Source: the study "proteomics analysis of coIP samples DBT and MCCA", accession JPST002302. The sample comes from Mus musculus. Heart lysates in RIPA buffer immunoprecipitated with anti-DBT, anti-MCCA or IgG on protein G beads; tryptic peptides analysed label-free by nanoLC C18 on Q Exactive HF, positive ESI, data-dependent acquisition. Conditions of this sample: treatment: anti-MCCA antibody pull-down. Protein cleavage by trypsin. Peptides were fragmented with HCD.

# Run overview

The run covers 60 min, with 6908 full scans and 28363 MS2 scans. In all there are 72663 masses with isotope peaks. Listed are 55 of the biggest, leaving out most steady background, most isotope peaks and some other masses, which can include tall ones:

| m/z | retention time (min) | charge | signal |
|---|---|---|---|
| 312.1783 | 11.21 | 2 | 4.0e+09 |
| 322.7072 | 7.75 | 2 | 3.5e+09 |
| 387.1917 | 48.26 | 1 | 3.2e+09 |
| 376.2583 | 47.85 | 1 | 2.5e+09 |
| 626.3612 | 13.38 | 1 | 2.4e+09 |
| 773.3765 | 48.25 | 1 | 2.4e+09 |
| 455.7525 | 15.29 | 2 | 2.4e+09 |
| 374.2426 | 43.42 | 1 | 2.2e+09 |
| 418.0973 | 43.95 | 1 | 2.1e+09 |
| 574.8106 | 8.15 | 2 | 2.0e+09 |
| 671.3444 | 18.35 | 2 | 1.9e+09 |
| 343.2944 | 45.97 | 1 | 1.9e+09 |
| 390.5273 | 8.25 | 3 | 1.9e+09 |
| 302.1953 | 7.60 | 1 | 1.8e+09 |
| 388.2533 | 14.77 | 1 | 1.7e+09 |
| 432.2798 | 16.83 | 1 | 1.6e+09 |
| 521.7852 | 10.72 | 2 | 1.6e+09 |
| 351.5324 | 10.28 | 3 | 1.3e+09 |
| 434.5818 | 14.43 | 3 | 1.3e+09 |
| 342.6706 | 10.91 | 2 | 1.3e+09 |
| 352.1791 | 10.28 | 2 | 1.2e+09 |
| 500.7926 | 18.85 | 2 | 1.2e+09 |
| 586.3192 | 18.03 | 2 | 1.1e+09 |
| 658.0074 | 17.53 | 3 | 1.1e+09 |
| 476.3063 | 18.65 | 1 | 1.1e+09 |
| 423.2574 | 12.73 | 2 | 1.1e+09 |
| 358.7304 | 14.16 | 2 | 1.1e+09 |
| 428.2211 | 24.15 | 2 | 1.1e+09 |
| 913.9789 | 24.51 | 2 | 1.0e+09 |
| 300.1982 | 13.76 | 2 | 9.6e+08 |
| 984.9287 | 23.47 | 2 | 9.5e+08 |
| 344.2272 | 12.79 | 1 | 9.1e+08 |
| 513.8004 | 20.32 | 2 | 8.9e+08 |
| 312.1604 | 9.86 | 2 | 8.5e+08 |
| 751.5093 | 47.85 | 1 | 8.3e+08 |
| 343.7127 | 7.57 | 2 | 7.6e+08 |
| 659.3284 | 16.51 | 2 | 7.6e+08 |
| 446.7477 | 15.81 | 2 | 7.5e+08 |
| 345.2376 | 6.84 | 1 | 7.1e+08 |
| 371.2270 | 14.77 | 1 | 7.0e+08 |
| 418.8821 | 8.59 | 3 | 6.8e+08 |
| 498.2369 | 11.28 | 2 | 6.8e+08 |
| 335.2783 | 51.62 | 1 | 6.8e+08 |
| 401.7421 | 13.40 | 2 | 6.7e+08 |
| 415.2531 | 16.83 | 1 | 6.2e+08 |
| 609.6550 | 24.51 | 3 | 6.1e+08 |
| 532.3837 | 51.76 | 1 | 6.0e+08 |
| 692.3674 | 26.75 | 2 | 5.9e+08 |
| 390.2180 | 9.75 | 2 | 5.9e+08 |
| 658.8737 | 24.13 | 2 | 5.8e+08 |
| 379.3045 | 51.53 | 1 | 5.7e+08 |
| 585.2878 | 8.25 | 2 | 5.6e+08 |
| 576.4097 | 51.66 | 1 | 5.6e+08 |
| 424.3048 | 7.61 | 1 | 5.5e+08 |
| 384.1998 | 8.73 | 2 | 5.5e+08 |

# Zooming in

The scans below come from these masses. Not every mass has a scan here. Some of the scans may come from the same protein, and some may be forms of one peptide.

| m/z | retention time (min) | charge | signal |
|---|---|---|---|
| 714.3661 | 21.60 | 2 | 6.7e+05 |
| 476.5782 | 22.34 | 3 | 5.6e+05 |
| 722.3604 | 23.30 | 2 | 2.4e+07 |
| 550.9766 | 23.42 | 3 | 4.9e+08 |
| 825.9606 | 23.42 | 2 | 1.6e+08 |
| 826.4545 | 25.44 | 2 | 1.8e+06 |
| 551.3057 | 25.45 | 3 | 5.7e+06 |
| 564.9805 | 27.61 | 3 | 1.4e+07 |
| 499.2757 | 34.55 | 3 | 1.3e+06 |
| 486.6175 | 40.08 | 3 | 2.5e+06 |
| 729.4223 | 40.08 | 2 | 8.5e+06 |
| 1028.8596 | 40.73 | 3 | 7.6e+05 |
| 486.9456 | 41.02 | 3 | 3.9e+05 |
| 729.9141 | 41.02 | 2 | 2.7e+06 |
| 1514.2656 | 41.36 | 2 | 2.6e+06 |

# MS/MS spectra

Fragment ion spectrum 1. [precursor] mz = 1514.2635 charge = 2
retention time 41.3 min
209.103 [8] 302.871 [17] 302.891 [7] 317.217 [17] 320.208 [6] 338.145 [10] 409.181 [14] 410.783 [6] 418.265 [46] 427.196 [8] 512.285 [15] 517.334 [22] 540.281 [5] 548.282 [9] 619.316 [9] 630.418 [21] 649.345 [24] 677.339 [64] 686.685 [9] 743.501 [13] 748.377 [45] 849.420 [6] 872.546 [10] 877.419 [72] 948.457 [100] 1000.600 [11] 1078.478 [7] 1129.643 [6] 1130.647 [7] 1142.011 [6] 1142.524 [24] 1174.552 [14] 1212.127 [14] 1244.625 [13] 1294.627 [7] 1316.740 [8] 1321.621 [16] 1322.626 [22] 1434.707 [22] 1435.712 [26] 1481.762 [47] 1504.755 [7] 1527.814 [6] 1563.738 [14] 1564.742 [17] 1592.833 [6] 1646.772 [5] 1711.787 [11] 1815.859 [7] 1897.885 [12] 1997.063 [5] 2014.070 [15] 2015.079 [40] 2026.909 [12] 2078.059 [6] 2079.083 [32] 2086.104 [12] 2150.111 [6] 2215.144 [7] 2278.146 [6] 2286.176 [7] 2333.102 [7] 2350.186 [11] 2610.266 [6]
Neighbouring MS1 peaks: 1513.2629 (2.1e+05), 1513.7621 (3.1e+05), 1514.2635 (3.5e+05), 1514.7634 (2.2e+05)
Match: Q[Deamidated]FAPIHAEAPEFIEMSVEQEILVTGIK
Confidence in the match: strong
Close rivals: -
From: ATP synthase F(1) complex catalytic subunit beta, mitochondrial (Atp5f1b, P56480)
Fragment assignments:
- 209.103: int. HA
- 317.217: y3
- 338.145: int. HAE
- 409.181: int. HAEA
- 418.265: y4
- 427.196: b4-H2O
- 517.334: y5
- 540.281: b5-H2O
- 548.282: int. PIHAE
- 619.316: int. PIHAEA
- 630.418: y6
- 677.339: b6-H2O
- 743.501: y7
- 748.377: b7-H2O
- 872.546: y8
- 877.419: b8-H2O
- 948.457: b9-H2O
- 1000.600: y9
- 1129.643: y10
- 1130.647: y10 isotope
- 1174.552: b11-H2O
- 1321.621: b12-H2O
- 1322.626: b12-H2O isotope
- 1434.707: b13-H2O
- 1435.712: b13-H2O isotope
- 1563.738: b14-H2O
- 1564.742: b14-NH3
- 2610.266: b23

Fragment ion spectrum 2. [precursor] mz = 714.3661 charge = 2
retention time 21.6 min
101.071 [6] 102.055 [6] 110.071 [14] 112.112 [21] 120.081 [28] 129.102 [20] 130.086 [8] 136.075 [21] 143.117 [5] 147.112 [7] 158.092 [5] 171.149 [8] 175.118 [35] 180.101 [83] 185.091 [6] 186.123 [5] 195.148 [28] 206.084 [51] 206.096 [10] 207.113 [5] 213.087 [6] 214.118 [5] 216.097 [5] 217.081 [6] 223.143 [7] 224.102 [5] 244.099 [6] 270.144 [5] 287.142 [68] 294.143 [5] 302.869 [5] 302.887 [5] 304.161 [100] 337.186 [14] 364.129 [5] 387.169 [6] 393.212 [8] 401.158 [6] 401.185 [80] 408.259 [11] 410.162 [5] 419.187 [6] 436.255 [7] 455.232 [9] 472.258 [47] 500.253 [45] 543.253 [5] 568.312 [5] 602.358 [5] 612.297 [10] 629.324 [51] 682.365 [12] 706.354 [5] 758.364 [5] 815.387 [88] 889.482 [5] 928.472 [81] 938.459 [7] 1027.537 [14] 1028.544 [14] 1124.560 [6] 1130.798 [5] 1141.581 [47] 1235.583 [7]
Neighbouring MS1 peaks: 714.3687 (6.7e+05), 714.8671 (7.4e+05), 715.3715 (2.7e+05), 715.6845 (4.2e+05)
Match: [Acetyl]-IMNVIGEPIDER
Confidence in the match: strong
Close rivals: -
From: ATP synthase F(1) complex catalytic subunit beta, mitochondrial (Atp5f1b, P56480)
Fragment assignments:
- 102.055: imm E
- 158.092: y1-NH3
- 175.118: y1
- 186.123: int. NV-CO
- 214.118: int. NV
- 287.142: b2
- 304.161: y2
- 401.185: b3
- 419.187: y3
- 472.258: a4
- 500.253: b4
- 612.297: y5-NH3
- 629.324: y5
- 758.364: y6
- 815.387: y7
- 928.472: y8
- 1027.537: y9
- 1028.544: y9 isotope
- 1124.560: b10
- 1141.581: y10
- 1235.583: b11-H2O

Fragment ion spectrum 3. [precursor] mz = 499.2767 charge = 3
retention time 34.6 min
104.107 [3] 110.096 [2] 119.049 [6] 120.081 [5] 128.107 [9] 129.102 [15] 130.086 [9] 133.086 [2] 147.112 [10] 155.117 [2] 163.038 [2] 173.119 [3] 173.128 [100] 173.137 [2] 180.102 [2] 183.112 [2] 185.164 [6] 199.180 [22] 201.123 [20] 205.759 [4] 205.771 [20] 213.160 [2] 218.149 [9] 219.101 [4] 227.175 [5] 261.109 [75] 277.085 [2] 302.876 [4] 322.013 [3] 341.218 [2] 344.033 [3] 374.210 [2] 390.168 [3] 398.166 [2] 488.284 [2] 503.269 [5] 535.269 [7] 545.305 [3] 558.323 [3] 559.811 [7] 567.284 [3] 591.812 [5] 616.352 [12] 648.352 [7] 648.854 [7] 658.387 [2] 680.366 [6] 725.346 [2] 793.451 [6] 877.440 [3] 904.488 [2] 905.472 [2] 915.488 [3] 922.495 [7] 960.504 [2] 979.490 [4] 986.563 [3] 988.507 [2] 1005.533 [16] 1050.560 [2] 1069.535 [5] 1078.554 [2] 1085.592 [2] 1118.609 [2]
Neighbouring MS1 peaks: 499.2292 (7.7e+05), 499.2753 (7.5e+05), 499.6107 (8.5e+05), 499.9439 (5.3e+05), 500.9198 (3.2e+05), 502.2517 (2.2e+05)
Match: TVLIM[Oxidation]ELINNVAK with a sodium ion in place of a proton (+21.982 Da) (unlocalised)
Confidence in the match: strong
Close rivals: -
From: ATP synthase F(1) complex catalytic subunit beta, mitochondrial (Atp5f1b, P56480)
Fragment assignments:
- 129.102: y1-H2O
- 130.086: y1-NH3
- 147.112: y1
- 173.128: a2
- 183.112: b2-H2O
- 201.123: b2
- 218.149: y2
- 341.218: int. LIN
- 374.210: int. LIM[Oxidation]
- 503.269: y9-CH4SO++
- 535.269: y9++
- 545.305: y5
- 559.811: y10-CH4SO++
- 591.812: y10++
- 616.352: y11-CH4SO++
- 648.352: y11++
- 648.854: y11++ isotope
- 658.387: y6
- 725.346: b6
- 904.488: y8-H2O
- 905.472: y8-NH3
- 922.495: y8
- 1005.533: y9-CH4SO
- 1069.535: y9
- 1118.609: y10-CH4SO

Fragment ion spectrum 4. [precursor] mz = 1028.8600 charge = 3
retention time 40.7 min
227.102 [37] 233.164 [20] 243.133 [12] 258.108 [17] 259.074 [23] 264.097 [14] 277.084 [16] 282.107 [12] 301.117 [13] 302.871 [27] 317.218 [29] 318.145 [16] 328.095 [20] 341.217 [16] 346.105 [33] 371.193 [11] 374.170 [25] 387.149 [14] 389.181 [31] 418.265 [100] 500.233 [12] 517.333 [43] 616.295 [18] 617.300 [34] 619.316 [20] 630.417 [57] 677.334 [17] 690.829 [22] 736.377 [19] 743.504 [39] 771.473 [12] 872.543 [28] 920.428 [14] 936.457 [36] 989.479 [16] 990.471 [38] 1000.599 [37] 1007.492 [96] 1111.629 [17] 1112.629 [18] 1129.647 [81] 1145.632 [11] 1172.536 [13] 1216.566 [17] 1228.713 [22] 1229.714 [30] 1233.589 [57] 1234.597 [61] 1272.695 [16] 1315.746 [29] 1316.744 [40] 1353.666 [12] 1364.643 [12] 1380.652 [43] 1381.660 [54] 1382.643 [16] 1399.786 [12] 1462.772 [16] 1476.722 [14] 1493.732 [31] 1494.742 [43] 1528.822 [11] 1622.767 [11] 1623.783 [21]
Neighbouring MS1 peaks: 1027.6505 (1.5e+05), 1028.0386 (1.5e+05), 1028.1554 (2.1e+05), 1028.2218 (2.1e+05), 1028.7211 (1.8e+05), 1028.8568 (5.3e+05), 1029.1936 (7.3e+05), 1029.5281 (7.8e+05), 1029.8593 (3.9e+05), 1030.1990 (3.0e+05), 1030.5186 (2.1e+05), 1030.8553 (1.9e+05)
Against scan 1, this peptide measures about 57.05 Da heavier. Shared peaks include that scan's y3, y4, y5, y6, y7, y8, y9 and y10.
Match: [Acetyl]-QFAPIHAEAPEFIEM[Oxidation]SVEQEILVTGIK
Confidence in the match: moderate
Close rivals: -
From: ATP synthase F(1) complex catalytic subunit beta, mitochondrial (Atp5f1b, P56480), if the peptide is right
Fragment assignments:
- 227.102: int. PE
- 243.133: int. IE
- 258.108: int. EQ
- 259.074: int. EM[Oxidation]-H2O
- 277.084: int. EM[Oxidation]
- 301.117: b2-NH3
- 317.218: y3
- 318.145: b2
- 371.193: int. QEI
- 374.170: int. PEF
- 387.149: int. EQE
- 389.181: b3
- 418.265: y4
- 500.233: int. EQEI
- 517.333: y5
- 616.295: int. PEFIE
- 617.300: b11++
- 619.316: int. PIHAEA
- 630.417: y6
- 690.829: b12++
- 736.377: b6
- 743.504: y7
- 872.543: y8
- 936.457: b8
- 989.479: b9-H2O
- 990.471: b9-NH3
- 1000.599: y9
- 1007.492: b9
- 1111.629: y10-H2O
- 1112.629: y10-NH3
- 1129.647: y10
- 1216.566: b11-NH3
- 1228.713: y11
- 1229.714: y11 isotope
- 1233.589: b11
- 1234.597: b11 isotope
- 1315.746: y12
- 1316.744: y12 isotope
- 1380.652: b12
- 1381.660: b12 isotope
- 1462.772: y13
- 1476.722: b13-NH3
- 1493.732: b13
- 1494.742: b13 isotope
- 1622.767: b14

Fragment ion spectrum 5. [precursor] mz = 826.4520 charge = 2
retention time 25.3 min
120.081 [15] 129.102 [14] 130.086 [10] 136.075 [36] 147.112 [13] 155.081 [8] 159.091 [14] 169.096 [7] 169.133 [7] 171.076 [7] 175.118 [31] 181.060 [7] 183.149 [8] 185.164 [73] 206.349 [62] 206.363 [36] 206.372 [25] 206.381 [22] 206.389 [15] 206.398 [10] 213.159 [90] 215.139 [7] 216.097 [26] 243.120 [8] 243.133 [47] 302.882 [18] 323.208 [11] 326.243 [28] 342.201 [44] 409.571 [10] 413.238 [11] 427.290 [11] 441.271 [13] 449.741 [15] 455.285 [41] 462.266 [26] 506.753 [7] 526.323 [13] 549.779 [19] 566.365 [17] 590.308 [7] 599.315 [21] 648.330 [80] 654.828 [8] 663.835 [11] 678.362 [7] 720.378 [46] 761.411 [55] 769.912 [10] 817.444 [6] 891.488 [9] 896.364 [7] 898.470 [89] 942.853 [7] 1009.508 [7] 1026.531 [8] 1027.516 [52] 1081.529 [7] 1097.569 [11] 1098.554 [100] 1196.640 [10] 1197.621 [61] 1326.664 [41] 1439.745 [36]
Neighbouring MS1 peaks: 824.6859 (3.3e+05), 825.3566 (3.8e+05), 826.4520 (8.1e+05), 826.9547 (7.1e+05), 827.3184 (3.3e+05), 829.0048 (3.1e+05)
Match: LVLEVAQ[Deamidated]HLGESTVR
Confidence in the match: very strong
Close rivals: -
From: ATP synthase F(1) complex catalytic subunit beta, mitochondrial (Atp5f1b, P56480)
Fragment assignments:
- 175.118: y1
- 185.164: a2
- 213.159: b2
- 215.139: int. LE-CO
- 243.133: int. LE
- 326.243: b3
- 342.201: int. VLE
- 413.238: int. LEVA
- 427.290: a4
- 441.271: int. VLEV
- 449.741: y8++
- 455.285: b4
- 462.266: y4
- 549.779: y10++
- 590.308: y11-H2O++
- 599.315: y11++
- 648.330: y6
- 654.828: y12-H2O++
- 663.835: y12++
- 720.378: y13++
- 761.411: y7
- 769.912: y14++
- 817.444: parent-H2O++
- 891.488: b8
- 898.470: y8
- 1009.508: y9-H2O
- 1027.516: y9
- 1081.529: y10-NH3
- 1098.554: y10
- 1197.621: y11
- 1326.664: y12
- 1439.745: y13

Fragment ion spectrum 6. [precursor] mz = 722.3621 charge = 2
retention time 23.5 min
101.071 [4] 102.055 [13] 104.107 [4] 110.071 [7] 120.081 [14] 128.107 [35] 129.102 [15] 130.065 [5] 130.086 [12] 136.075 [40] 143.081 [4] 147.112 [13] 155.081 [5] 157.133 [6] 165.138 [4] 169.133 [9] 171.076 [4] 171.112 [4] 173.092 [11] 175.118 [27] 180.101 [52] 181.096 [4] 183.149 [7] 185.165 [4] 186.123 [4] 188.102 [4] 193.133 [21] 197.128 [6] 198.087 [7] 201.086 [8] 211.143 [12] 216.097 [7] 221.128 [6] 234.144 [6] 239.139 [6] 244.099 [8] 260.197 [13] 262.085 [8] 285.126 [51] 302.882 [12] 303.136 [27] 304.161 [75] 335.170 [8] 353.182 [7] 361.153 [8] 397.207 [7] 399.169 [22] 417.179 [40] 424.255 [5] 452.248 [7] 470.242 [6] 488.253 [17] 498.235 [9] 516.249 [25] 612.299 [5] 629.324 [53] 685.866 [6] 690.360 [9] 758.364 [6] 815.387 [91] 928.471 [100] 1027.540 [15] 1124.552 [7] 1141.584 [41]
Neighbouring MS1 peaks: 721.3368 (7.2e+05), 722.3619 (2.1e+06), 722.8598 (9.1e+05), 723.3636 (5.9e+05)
Against scan 2, the neutral mass is about 15.99 Da heavier. Recurring here: that scan's y1, y2, y6, y8, y9 and y10. Moved by the same mass: scan 2's b2 to 303.136, b3 to 417.179, b4 to 516.249.
Match: [Acetyl]-IM[Oxidation]NVIGEPIDER
Confidence in the match: moderate
Close rivals: -
From: ATP synthase F(1) complex catalytic subunit beta, mitochondrial (Atp5f1b, P56480), if the peptide is right
Fragment assignments:
- 102.055: imm E
- 128.107: a1
- 171.112: int. IG
- 175.118: y1
- 183.149: int. PI-CO
- 211.143: int. PI
- 239.139: b2-CH4SO
- 262.085: int. M[Oxidation]N
- 285.126: b2-H2O
- 303.136: b2
- 304.161: y2
- 353.182: b3-CH4SO
- 361.153: int. M[Oxidation]NV
- 397.207: int. IGEP
- 399.169: b3-H2O
- 417.179: b3
- 452.248: b4-CH4SO
- 488.253: a4
- 498.235: b4-H2O
- 516.249: b4
- 612.299: b5-NH3
- 690.360: parent-CH4SO++
- 758.364: y6
- 815.387: b7
- 928.471: y8
- 1027.540: y9
- 1124.552: y10-NH3
- 1141.584: y10

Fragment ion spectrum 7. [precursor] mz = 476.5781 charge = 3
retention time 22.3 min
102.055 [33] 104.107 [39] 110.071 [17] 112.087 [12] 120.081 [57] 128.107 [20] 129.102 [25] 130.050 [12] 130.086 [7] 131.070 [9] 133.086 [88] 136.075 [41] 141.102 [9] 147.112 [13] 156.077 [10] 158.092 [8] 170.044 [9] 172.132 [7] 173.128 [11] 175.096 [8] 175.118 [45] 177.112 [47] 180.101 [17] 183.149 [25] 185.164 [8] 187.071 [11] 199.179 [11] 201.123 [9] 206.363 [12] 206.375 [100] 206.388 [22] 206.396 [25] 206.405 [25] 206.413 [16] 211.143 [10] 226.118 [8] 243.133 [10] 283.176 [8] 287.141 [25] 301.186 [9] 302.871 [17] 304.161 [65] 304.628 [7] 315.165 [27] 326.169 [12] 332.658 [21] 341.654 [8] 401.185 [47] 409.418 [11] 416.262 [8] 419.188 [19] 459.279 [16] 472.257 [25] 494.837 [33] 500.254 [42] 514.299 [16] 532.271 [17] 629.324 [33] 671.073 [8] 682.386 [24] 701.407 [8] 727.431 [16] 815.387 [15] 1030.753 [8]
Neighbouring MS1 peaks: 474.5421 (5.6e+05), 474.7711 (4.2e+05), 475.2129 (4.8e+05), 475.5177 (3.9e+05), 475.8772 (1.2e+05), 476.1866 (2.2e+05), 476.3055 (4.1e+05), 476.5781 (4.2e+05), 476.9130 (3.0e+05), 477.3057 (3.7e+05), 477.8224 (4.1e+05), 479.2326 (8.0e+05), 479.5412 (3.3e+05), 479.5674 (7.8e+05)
Same neutral mass as scan 2, at another charge. Recurring here: that scan's b2, b3, b4, y1, y2, y3, y5 and y7.
Match: [Acetyl]-IMNVIGEPIDER
Confidence in the match: strong
Close rivals: -
From: ATP synthase F(1) complex catalytic subunit beta, mitochondrial (Atp5f1b, P56480)
Fragment assignments:
- 102.055: imm E
- 112.087: imm R-NH3
- 128.107: a1
- 158.092: y1-NH3
- 175.118: y1
- 287.141: b2
- 304.161: y2
- 315.165: y5++
- 326.169: int. PID
- 401.185: b3
- 419.188: y3
- 472.257: a4
- 500.254: b4
- 532.271: y4
- 629.324: y5
- 815.387: y7

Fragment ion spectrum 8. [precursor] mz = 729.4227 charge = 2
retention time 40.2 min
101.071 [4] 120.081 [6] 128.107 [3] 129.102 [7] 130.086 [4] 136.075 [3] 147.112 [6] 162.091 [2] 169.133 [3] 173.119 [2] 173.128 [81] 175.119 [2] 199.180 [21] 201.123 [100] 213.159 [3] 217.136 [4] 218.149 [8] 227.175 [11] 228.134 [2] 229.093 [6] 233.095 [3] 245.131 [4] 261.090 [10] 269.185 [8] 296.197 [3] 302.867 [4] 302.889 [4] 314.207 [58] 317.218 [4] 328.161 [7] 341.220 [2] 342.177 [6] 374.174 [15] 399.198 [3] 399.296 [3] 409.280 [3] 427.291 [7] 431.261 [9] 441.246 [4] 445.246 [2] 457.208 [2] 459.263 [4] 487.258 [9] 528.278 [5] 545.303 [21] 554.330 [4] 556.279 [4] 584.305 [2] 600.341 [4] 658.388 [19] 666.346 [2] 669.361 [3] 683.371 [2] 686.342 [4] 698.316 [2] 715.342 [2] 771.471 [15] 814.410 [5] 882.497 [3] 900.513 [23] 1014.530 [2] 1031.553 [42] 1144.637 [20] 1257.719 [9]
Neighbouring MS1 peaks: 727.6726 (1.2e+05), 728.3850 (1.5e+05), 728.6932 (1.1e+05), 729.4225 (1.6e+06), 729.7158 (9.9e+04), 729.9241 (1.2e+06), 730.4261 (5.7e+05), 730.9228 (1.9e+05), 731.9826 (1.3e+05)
Relative to scan 3, the neutral mass is about 37.98 Da lighter. Recurring here: scan 3's b2, y1, y2, y5 and y6. Shifted by that mass: scan 3's y9 to 1031.553.
Match: TVLIMELINNVAK
Confidence in the match: very strong
Close rivals: -
From: ATP synthase F(1) complex catalytic subunit beta, mitochondrial (Atp5f1b, P56480)
Fragment assignments:
- 129.102: y1-H2O
- 130.086: y1-NH3
- 147.112: y1
- 173.128: a2
- 199.180: int. LI-CO
- 201.123: b2
- 213.159: int. VL
- 217.136: int. IM-CO
- 218.149: y2
- 227.175: int. LI
- 228.134: int. IN
- 229.093: int. NN
- 233.095: int. ME-CO
- 245.131: int. IM
- 261.090: int. ME
- 296.197: b3-H2O
- 314.207: b3
- 317.218: y3
- 328.161: int. NNV
- 341.220: int. LIN
- 342.177: int. INN
- 374.174: int. IME
- 399.198: int. NNVA
- 399.296: a4
- 409.280: b4-H2O
- 427.291: b4
- 431.261: y4
- 441.246: int. INNV
- 487.258: int. LIME
- 528.278: y5-NH3
- 545.303: y5
- 658.388: y6
- 669.361: b6-H2O
- 771.471: y7
- 882.497: y8-H2O
- 900.513: y8
- 1014.530: y9-NH3
- 1031.553: y9
- 1144.637: y10
- 1257.719: y11

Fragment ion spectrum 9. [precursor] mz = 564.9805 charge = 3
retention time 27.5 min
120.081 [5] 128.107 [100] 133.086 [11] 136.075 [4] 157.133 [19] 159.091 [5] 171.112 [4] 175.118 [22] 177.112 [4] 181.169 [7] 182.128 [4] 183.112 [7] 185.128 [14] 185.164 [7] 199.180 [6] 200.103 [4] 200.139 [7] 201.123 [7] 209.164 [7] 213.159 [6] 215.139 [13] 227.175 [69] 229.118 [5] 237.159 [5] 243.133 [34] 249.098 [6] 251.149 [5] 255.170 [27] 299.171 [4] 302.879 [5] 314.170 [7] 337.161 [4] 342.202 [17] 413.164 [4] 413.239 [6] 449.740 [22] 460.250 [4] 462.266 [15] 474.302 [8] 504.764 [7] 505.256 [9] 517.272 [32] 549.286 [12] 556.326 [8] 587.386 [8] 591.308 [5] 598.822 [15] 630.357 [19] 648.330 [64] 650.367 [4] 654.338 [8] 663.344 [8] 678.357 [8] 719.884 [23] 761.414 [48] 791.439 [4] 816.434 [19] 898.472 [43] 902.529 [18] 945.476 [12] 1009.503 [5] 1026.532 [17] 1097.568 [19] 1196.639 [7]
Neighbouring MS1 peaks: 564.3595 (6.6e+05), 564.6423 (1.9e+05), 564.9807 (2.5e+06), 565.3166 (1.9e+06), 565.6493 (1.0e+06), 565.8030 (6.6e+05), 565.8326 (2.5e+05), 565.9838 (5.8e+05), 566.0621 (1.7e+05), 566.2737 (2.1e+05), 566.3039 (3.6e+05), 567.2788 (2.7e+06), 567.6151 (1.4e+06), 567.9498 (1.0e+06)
Compared with scan 5, the neutral mass is about 41.03 Da heavier. Recurring here: scan 5's y1, y4, y6, y7, y8 and y8++.
Match: [Acetyl]-LVLEVAQHLGESTVR
Confidence in the match: weak
Close rivals: -
From: ATP synthase F(1) complex catalytic subunit beta, mitochondrial (Atp5f1b, P56480), if the peptide is right
Fragment assignments:
- 128.107: a1
- 171.112: int. VA
- 175.118: y1
- 183.112: int. TV-H2O
- 185.164: int. VL-CO
- 200.103: int. AQ
- 201.123: int. TV
- 213.159: int. VL
- 215.139: int. LE-CO
- 227.175: a2
- 229.118: int. EV
- 237.159: b2-H2O
- 243.133: int. LE
- 251.149: int. HL
- 255.170: b2
- 299.171: int. VAQ
- 337.161: int. AQH
- 342.202: int. VLE
- 413.239: int. LEVA
- 449.740: y8++
- 462.266: y4
- 504.764: y9-H2O++
- 505.256: y9-NH3++
- 549.286: y10++
- 591.308: y5
- 598.822: y11++
- 648.330: y6
- 654.338: y12-H2O++
- 663.344: y12++
- 719.884: y13++
- 761.414: y7
- 898.472: y8
- 1009.503: y9-NH3
- 1026.532: y9
- 1097.568: y10
- 1196.639: y11

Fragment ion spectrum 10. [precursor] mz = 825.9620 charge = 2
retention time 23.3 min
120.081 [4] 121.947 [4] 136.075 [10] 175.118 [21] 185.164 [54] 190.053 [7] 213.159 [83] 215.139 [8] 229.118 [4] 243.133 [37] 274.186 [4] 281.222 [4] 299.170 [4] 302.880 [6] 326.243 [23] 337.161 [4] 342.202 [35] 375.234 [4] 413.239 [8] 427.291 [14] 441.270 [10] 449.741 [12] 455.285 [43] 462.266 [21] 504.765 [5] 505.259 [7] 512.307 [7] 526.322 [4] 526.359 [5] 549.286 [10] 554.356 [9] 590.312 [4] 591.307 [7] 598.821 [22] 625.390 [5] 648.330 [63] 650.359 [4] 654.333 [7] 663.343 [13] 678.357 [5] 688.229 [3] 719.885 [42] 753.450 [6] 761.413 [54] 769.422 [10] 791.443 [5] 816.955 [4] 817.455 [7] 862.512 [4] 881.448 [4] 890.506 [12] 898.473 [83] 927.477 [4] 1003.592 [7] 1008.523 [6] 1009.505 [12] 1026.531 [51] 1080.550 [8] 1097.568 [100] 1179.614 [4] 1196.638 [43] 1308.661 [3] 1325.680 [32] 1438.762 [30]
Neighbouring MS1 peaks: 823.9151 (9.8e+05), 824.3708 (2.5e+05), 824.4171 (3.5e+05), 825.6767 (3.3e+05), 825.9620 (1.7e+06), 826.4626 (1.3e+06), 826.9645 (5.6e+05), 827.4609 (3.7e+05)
Against scan 5, the neutral mass is about 0.98 Da lighter. Recurring here: that scan's b3, b4, y1, y4, y6, y7, y8 and y8++. Shifted by that mass, divided by the ion's charge: scan 5's b8 to 890.506, y9 to 1026.531, y10 to 1097.568, y10++ to 549.286, y11 to 1196.638.
Match: LVLEVAQHLGESTVR
Confidence in the match: very strong
Close rivals: -
From: ATP synthase F(1) complex catalytic subunit beta, mitochondrial (Atp5f1b, P56480)
Fragment assignments:
- 175.118: y1
- 185.164: a2
- 213.159: b2
- 215.139: int. LE-CO
- 229.118: int. EV
- 243.133: int. LE
- 274.186: y2
- 299.170: int. VAQ
- 326.243: b3
- 337.161: int. AQH
- 342.202: int. VLE
- 375.234: y3
- 413.239: int. LEVA
- 427.291: a4
- 441.270: int. VLEV
- 449.741: y8++
- 455.285: b4
- 462.266: y4
- 504.765: y9-H2O++
- 505.259: y9-NH3++
- 526.359: a5
- 549.286: y10++
- 554.356: b5
- 590.312: y11-NH3++
- 591.307: y5
- 598.821: y11++
- 625.390: b6
- 648.330: y6
- 654.333: y12-H2O++
- 663.343: y12++
- 719.885: y13++
- 753.450: b7
- 761.413: y7
- 769.422: y14++
- 816.955: parent-H2O++
- 817.455: parent-NH3++
- 862.512: a8
- 881.448: y8-NH3
- 890.506: b8
- 898.473: y8
- 1003.592: b9
- 1008.523: y9-H2O
- 1009.505: y9-NH3
- 1026.531: y9
- 1080.550: y10-NH3
- 1097.568: y10
- 1179.614: y11-NH3
- 1196.638: y11
- 1308.661: y12-NH3
- 1325.680: y12
- 1438.762: y13

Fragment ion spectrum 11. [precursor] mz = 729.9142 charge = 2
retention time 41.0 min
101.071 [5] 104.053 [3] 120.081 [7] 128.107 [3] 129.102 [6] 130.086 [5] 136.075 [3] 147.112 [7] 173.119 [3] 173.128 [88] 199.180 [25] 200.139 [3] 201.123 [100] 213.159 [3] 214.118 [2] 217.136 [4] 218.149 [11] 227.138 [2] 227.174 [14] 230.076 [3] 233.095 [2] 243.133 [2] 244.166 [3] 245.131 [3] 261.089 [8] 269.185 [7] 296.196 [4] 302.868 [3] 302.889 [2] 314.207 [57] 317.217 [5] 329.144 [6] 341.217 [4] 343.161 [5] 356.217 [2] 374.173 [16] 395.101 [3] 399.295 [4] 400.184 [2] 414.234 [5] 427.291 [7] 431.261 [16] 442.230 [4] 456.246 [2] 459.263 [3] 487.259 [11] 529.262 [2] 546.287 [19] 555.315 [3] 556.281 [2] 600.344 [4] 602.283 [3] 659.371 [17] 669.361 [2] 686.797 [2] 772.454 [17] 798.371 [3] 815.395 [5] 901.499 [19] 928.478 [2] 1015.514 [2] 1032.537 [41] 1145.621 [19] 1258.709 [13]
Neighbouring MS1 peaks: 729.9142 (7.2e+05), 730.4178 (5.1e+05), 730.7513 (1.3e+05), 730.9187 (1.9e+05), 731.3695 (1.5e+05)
Relative to scan 8, the neutral mass is about 0.98 Da heavier. The peaks in common include scan 8's b2, b3, b4, y1, y2, y3 and y4. Moved by the same mass: that scan's y5 to 546.287, y6 to 659.371, y7 to 772.454, y8 to 901.499, y9 to 1032.537.
Match: TVLIMELIN[Deamidated]NVAK
Confidence in the match: very strong
Close rivals: -
From: ATP synthase F(1) complex catalytic subunit beta, mitochondrial (Atp5f1b, P56480)
Fragment assignments:
- 104.053: imm M
- 129.102: y1-H2O
- 130.086: y1-NH3
- 147.112: y1
- 173.128: a2
- 199.180: int. LI-CO
- 200.139: y2-H2O
- 201.123: b2
- 213.159: int. VL
- 214.118: int. NV
- 217.136: int. IM-CO
- 218.149: y2
- 227.174: int. LI
- 230.076: int. N[Deamidated]N
- 233.095: int. ME-CO
- 243.133: int. EL
- 245.131: int. IM
- 261.089: int. ME
- 296.196: b3-H2O
- 314.207: b3
- 317.217: y3
- 329.144: int. N[Deamidated]NV
- 343.161: int. IN[Deamidated]N
- 356.217: int. ELI
- 374.173: int. IME
- 399.295: a4
- 400.184: int. N[Deamidated]NVA
- 414.234: y4-NH3
- 427.291: b4
- 431.261: y4
- 442.230: int. IN[Deamidated]NV
- 456.246: int. LIN[Deamidated]N
- 487.259: int. LIME
- 529.262: y5-NH3
- 546.287: y5
- 659.371: y6
- 669.361: b6-H2O
- 772.454: y7
- 901.499: y8
- 1015.514: y9-NH3
- 1032.537: y9
- 1145.621: y10
- 1258.709: y11

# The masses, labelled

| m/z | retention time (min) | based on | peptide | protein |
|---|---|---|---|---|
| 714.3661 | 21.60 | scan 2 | [Acetyl]-IMNVIGEPIDER | Atp5f1b |
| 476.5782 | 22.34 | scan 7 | [Acetyl]-IMNVIGEPIDER | Atp5f1b |
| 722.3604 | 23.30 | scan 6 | [Acetyl]-IM[Oxidation]NVIGEPIDER (uncertain) | Atp5f1b, if the peptide is right |
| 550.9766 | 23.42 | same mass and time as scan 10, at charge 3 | LVLEVAQHLGESTVR | Atp5f1b |
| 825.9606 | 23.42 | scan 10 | LVLEVAQHLGESTVR | Atp5f1b |
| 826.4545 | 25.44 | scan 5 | LVLEVAQ[Deamidated]HLGESTVR | Atp5f1b |
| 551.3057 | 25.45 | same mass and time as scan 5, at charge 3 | LVLEVAQ[Deamidated]HLGESTVR | Atp5f1b |
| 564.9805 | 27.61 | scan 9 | [Acetyl]-LVLEVAQHLGESTVR (uncertain) | Atp5f1b, if the peptide is right |
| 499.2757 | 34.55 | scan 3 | TVLIM[Oxidation]ELINNVAK with a sodium ion in place of a proton (+21.982 Da) (unlocalised) | Atp5f1b |
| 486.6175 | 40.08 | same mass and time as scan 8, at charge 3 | TVLIMELINNVAK | Atp5f1b |
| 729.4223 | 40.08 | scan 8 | TVLIMELINNVAK | Atp5f1b |
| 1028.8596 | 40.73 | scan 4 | [Acetyl]-QFAPIHAEAPEFIEM[Oxidation]SVEQEILVTGIK (uncertain) | Atp5f1b, if the peptide is right |
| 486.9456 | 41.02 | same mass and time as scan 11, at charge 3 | TVLIMELIN[Deamidated]NVAK | Atp5f1b |
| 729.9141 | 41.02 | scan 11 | TVLIMELIN[Deamidated]NVAK | Atp5f1b |
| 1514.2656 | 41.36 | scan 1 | Q[Deamidated]FAPIHAEAPEFIEMSVEQEILVTGIK | Atp5f1b |

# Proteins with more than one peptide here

- Scans 1, 2, 3, 5, 7, 8, 10 and 11: 4 peptides of ATP synthase F(1) complex catalytic subunit beta, mitochondrial (Atp5f1b, P56480). These scans cover residues 95-109, 144-155, 162-188 and 213-225 of its 529 residues. Scans 4, 6 and 9 may belong here too.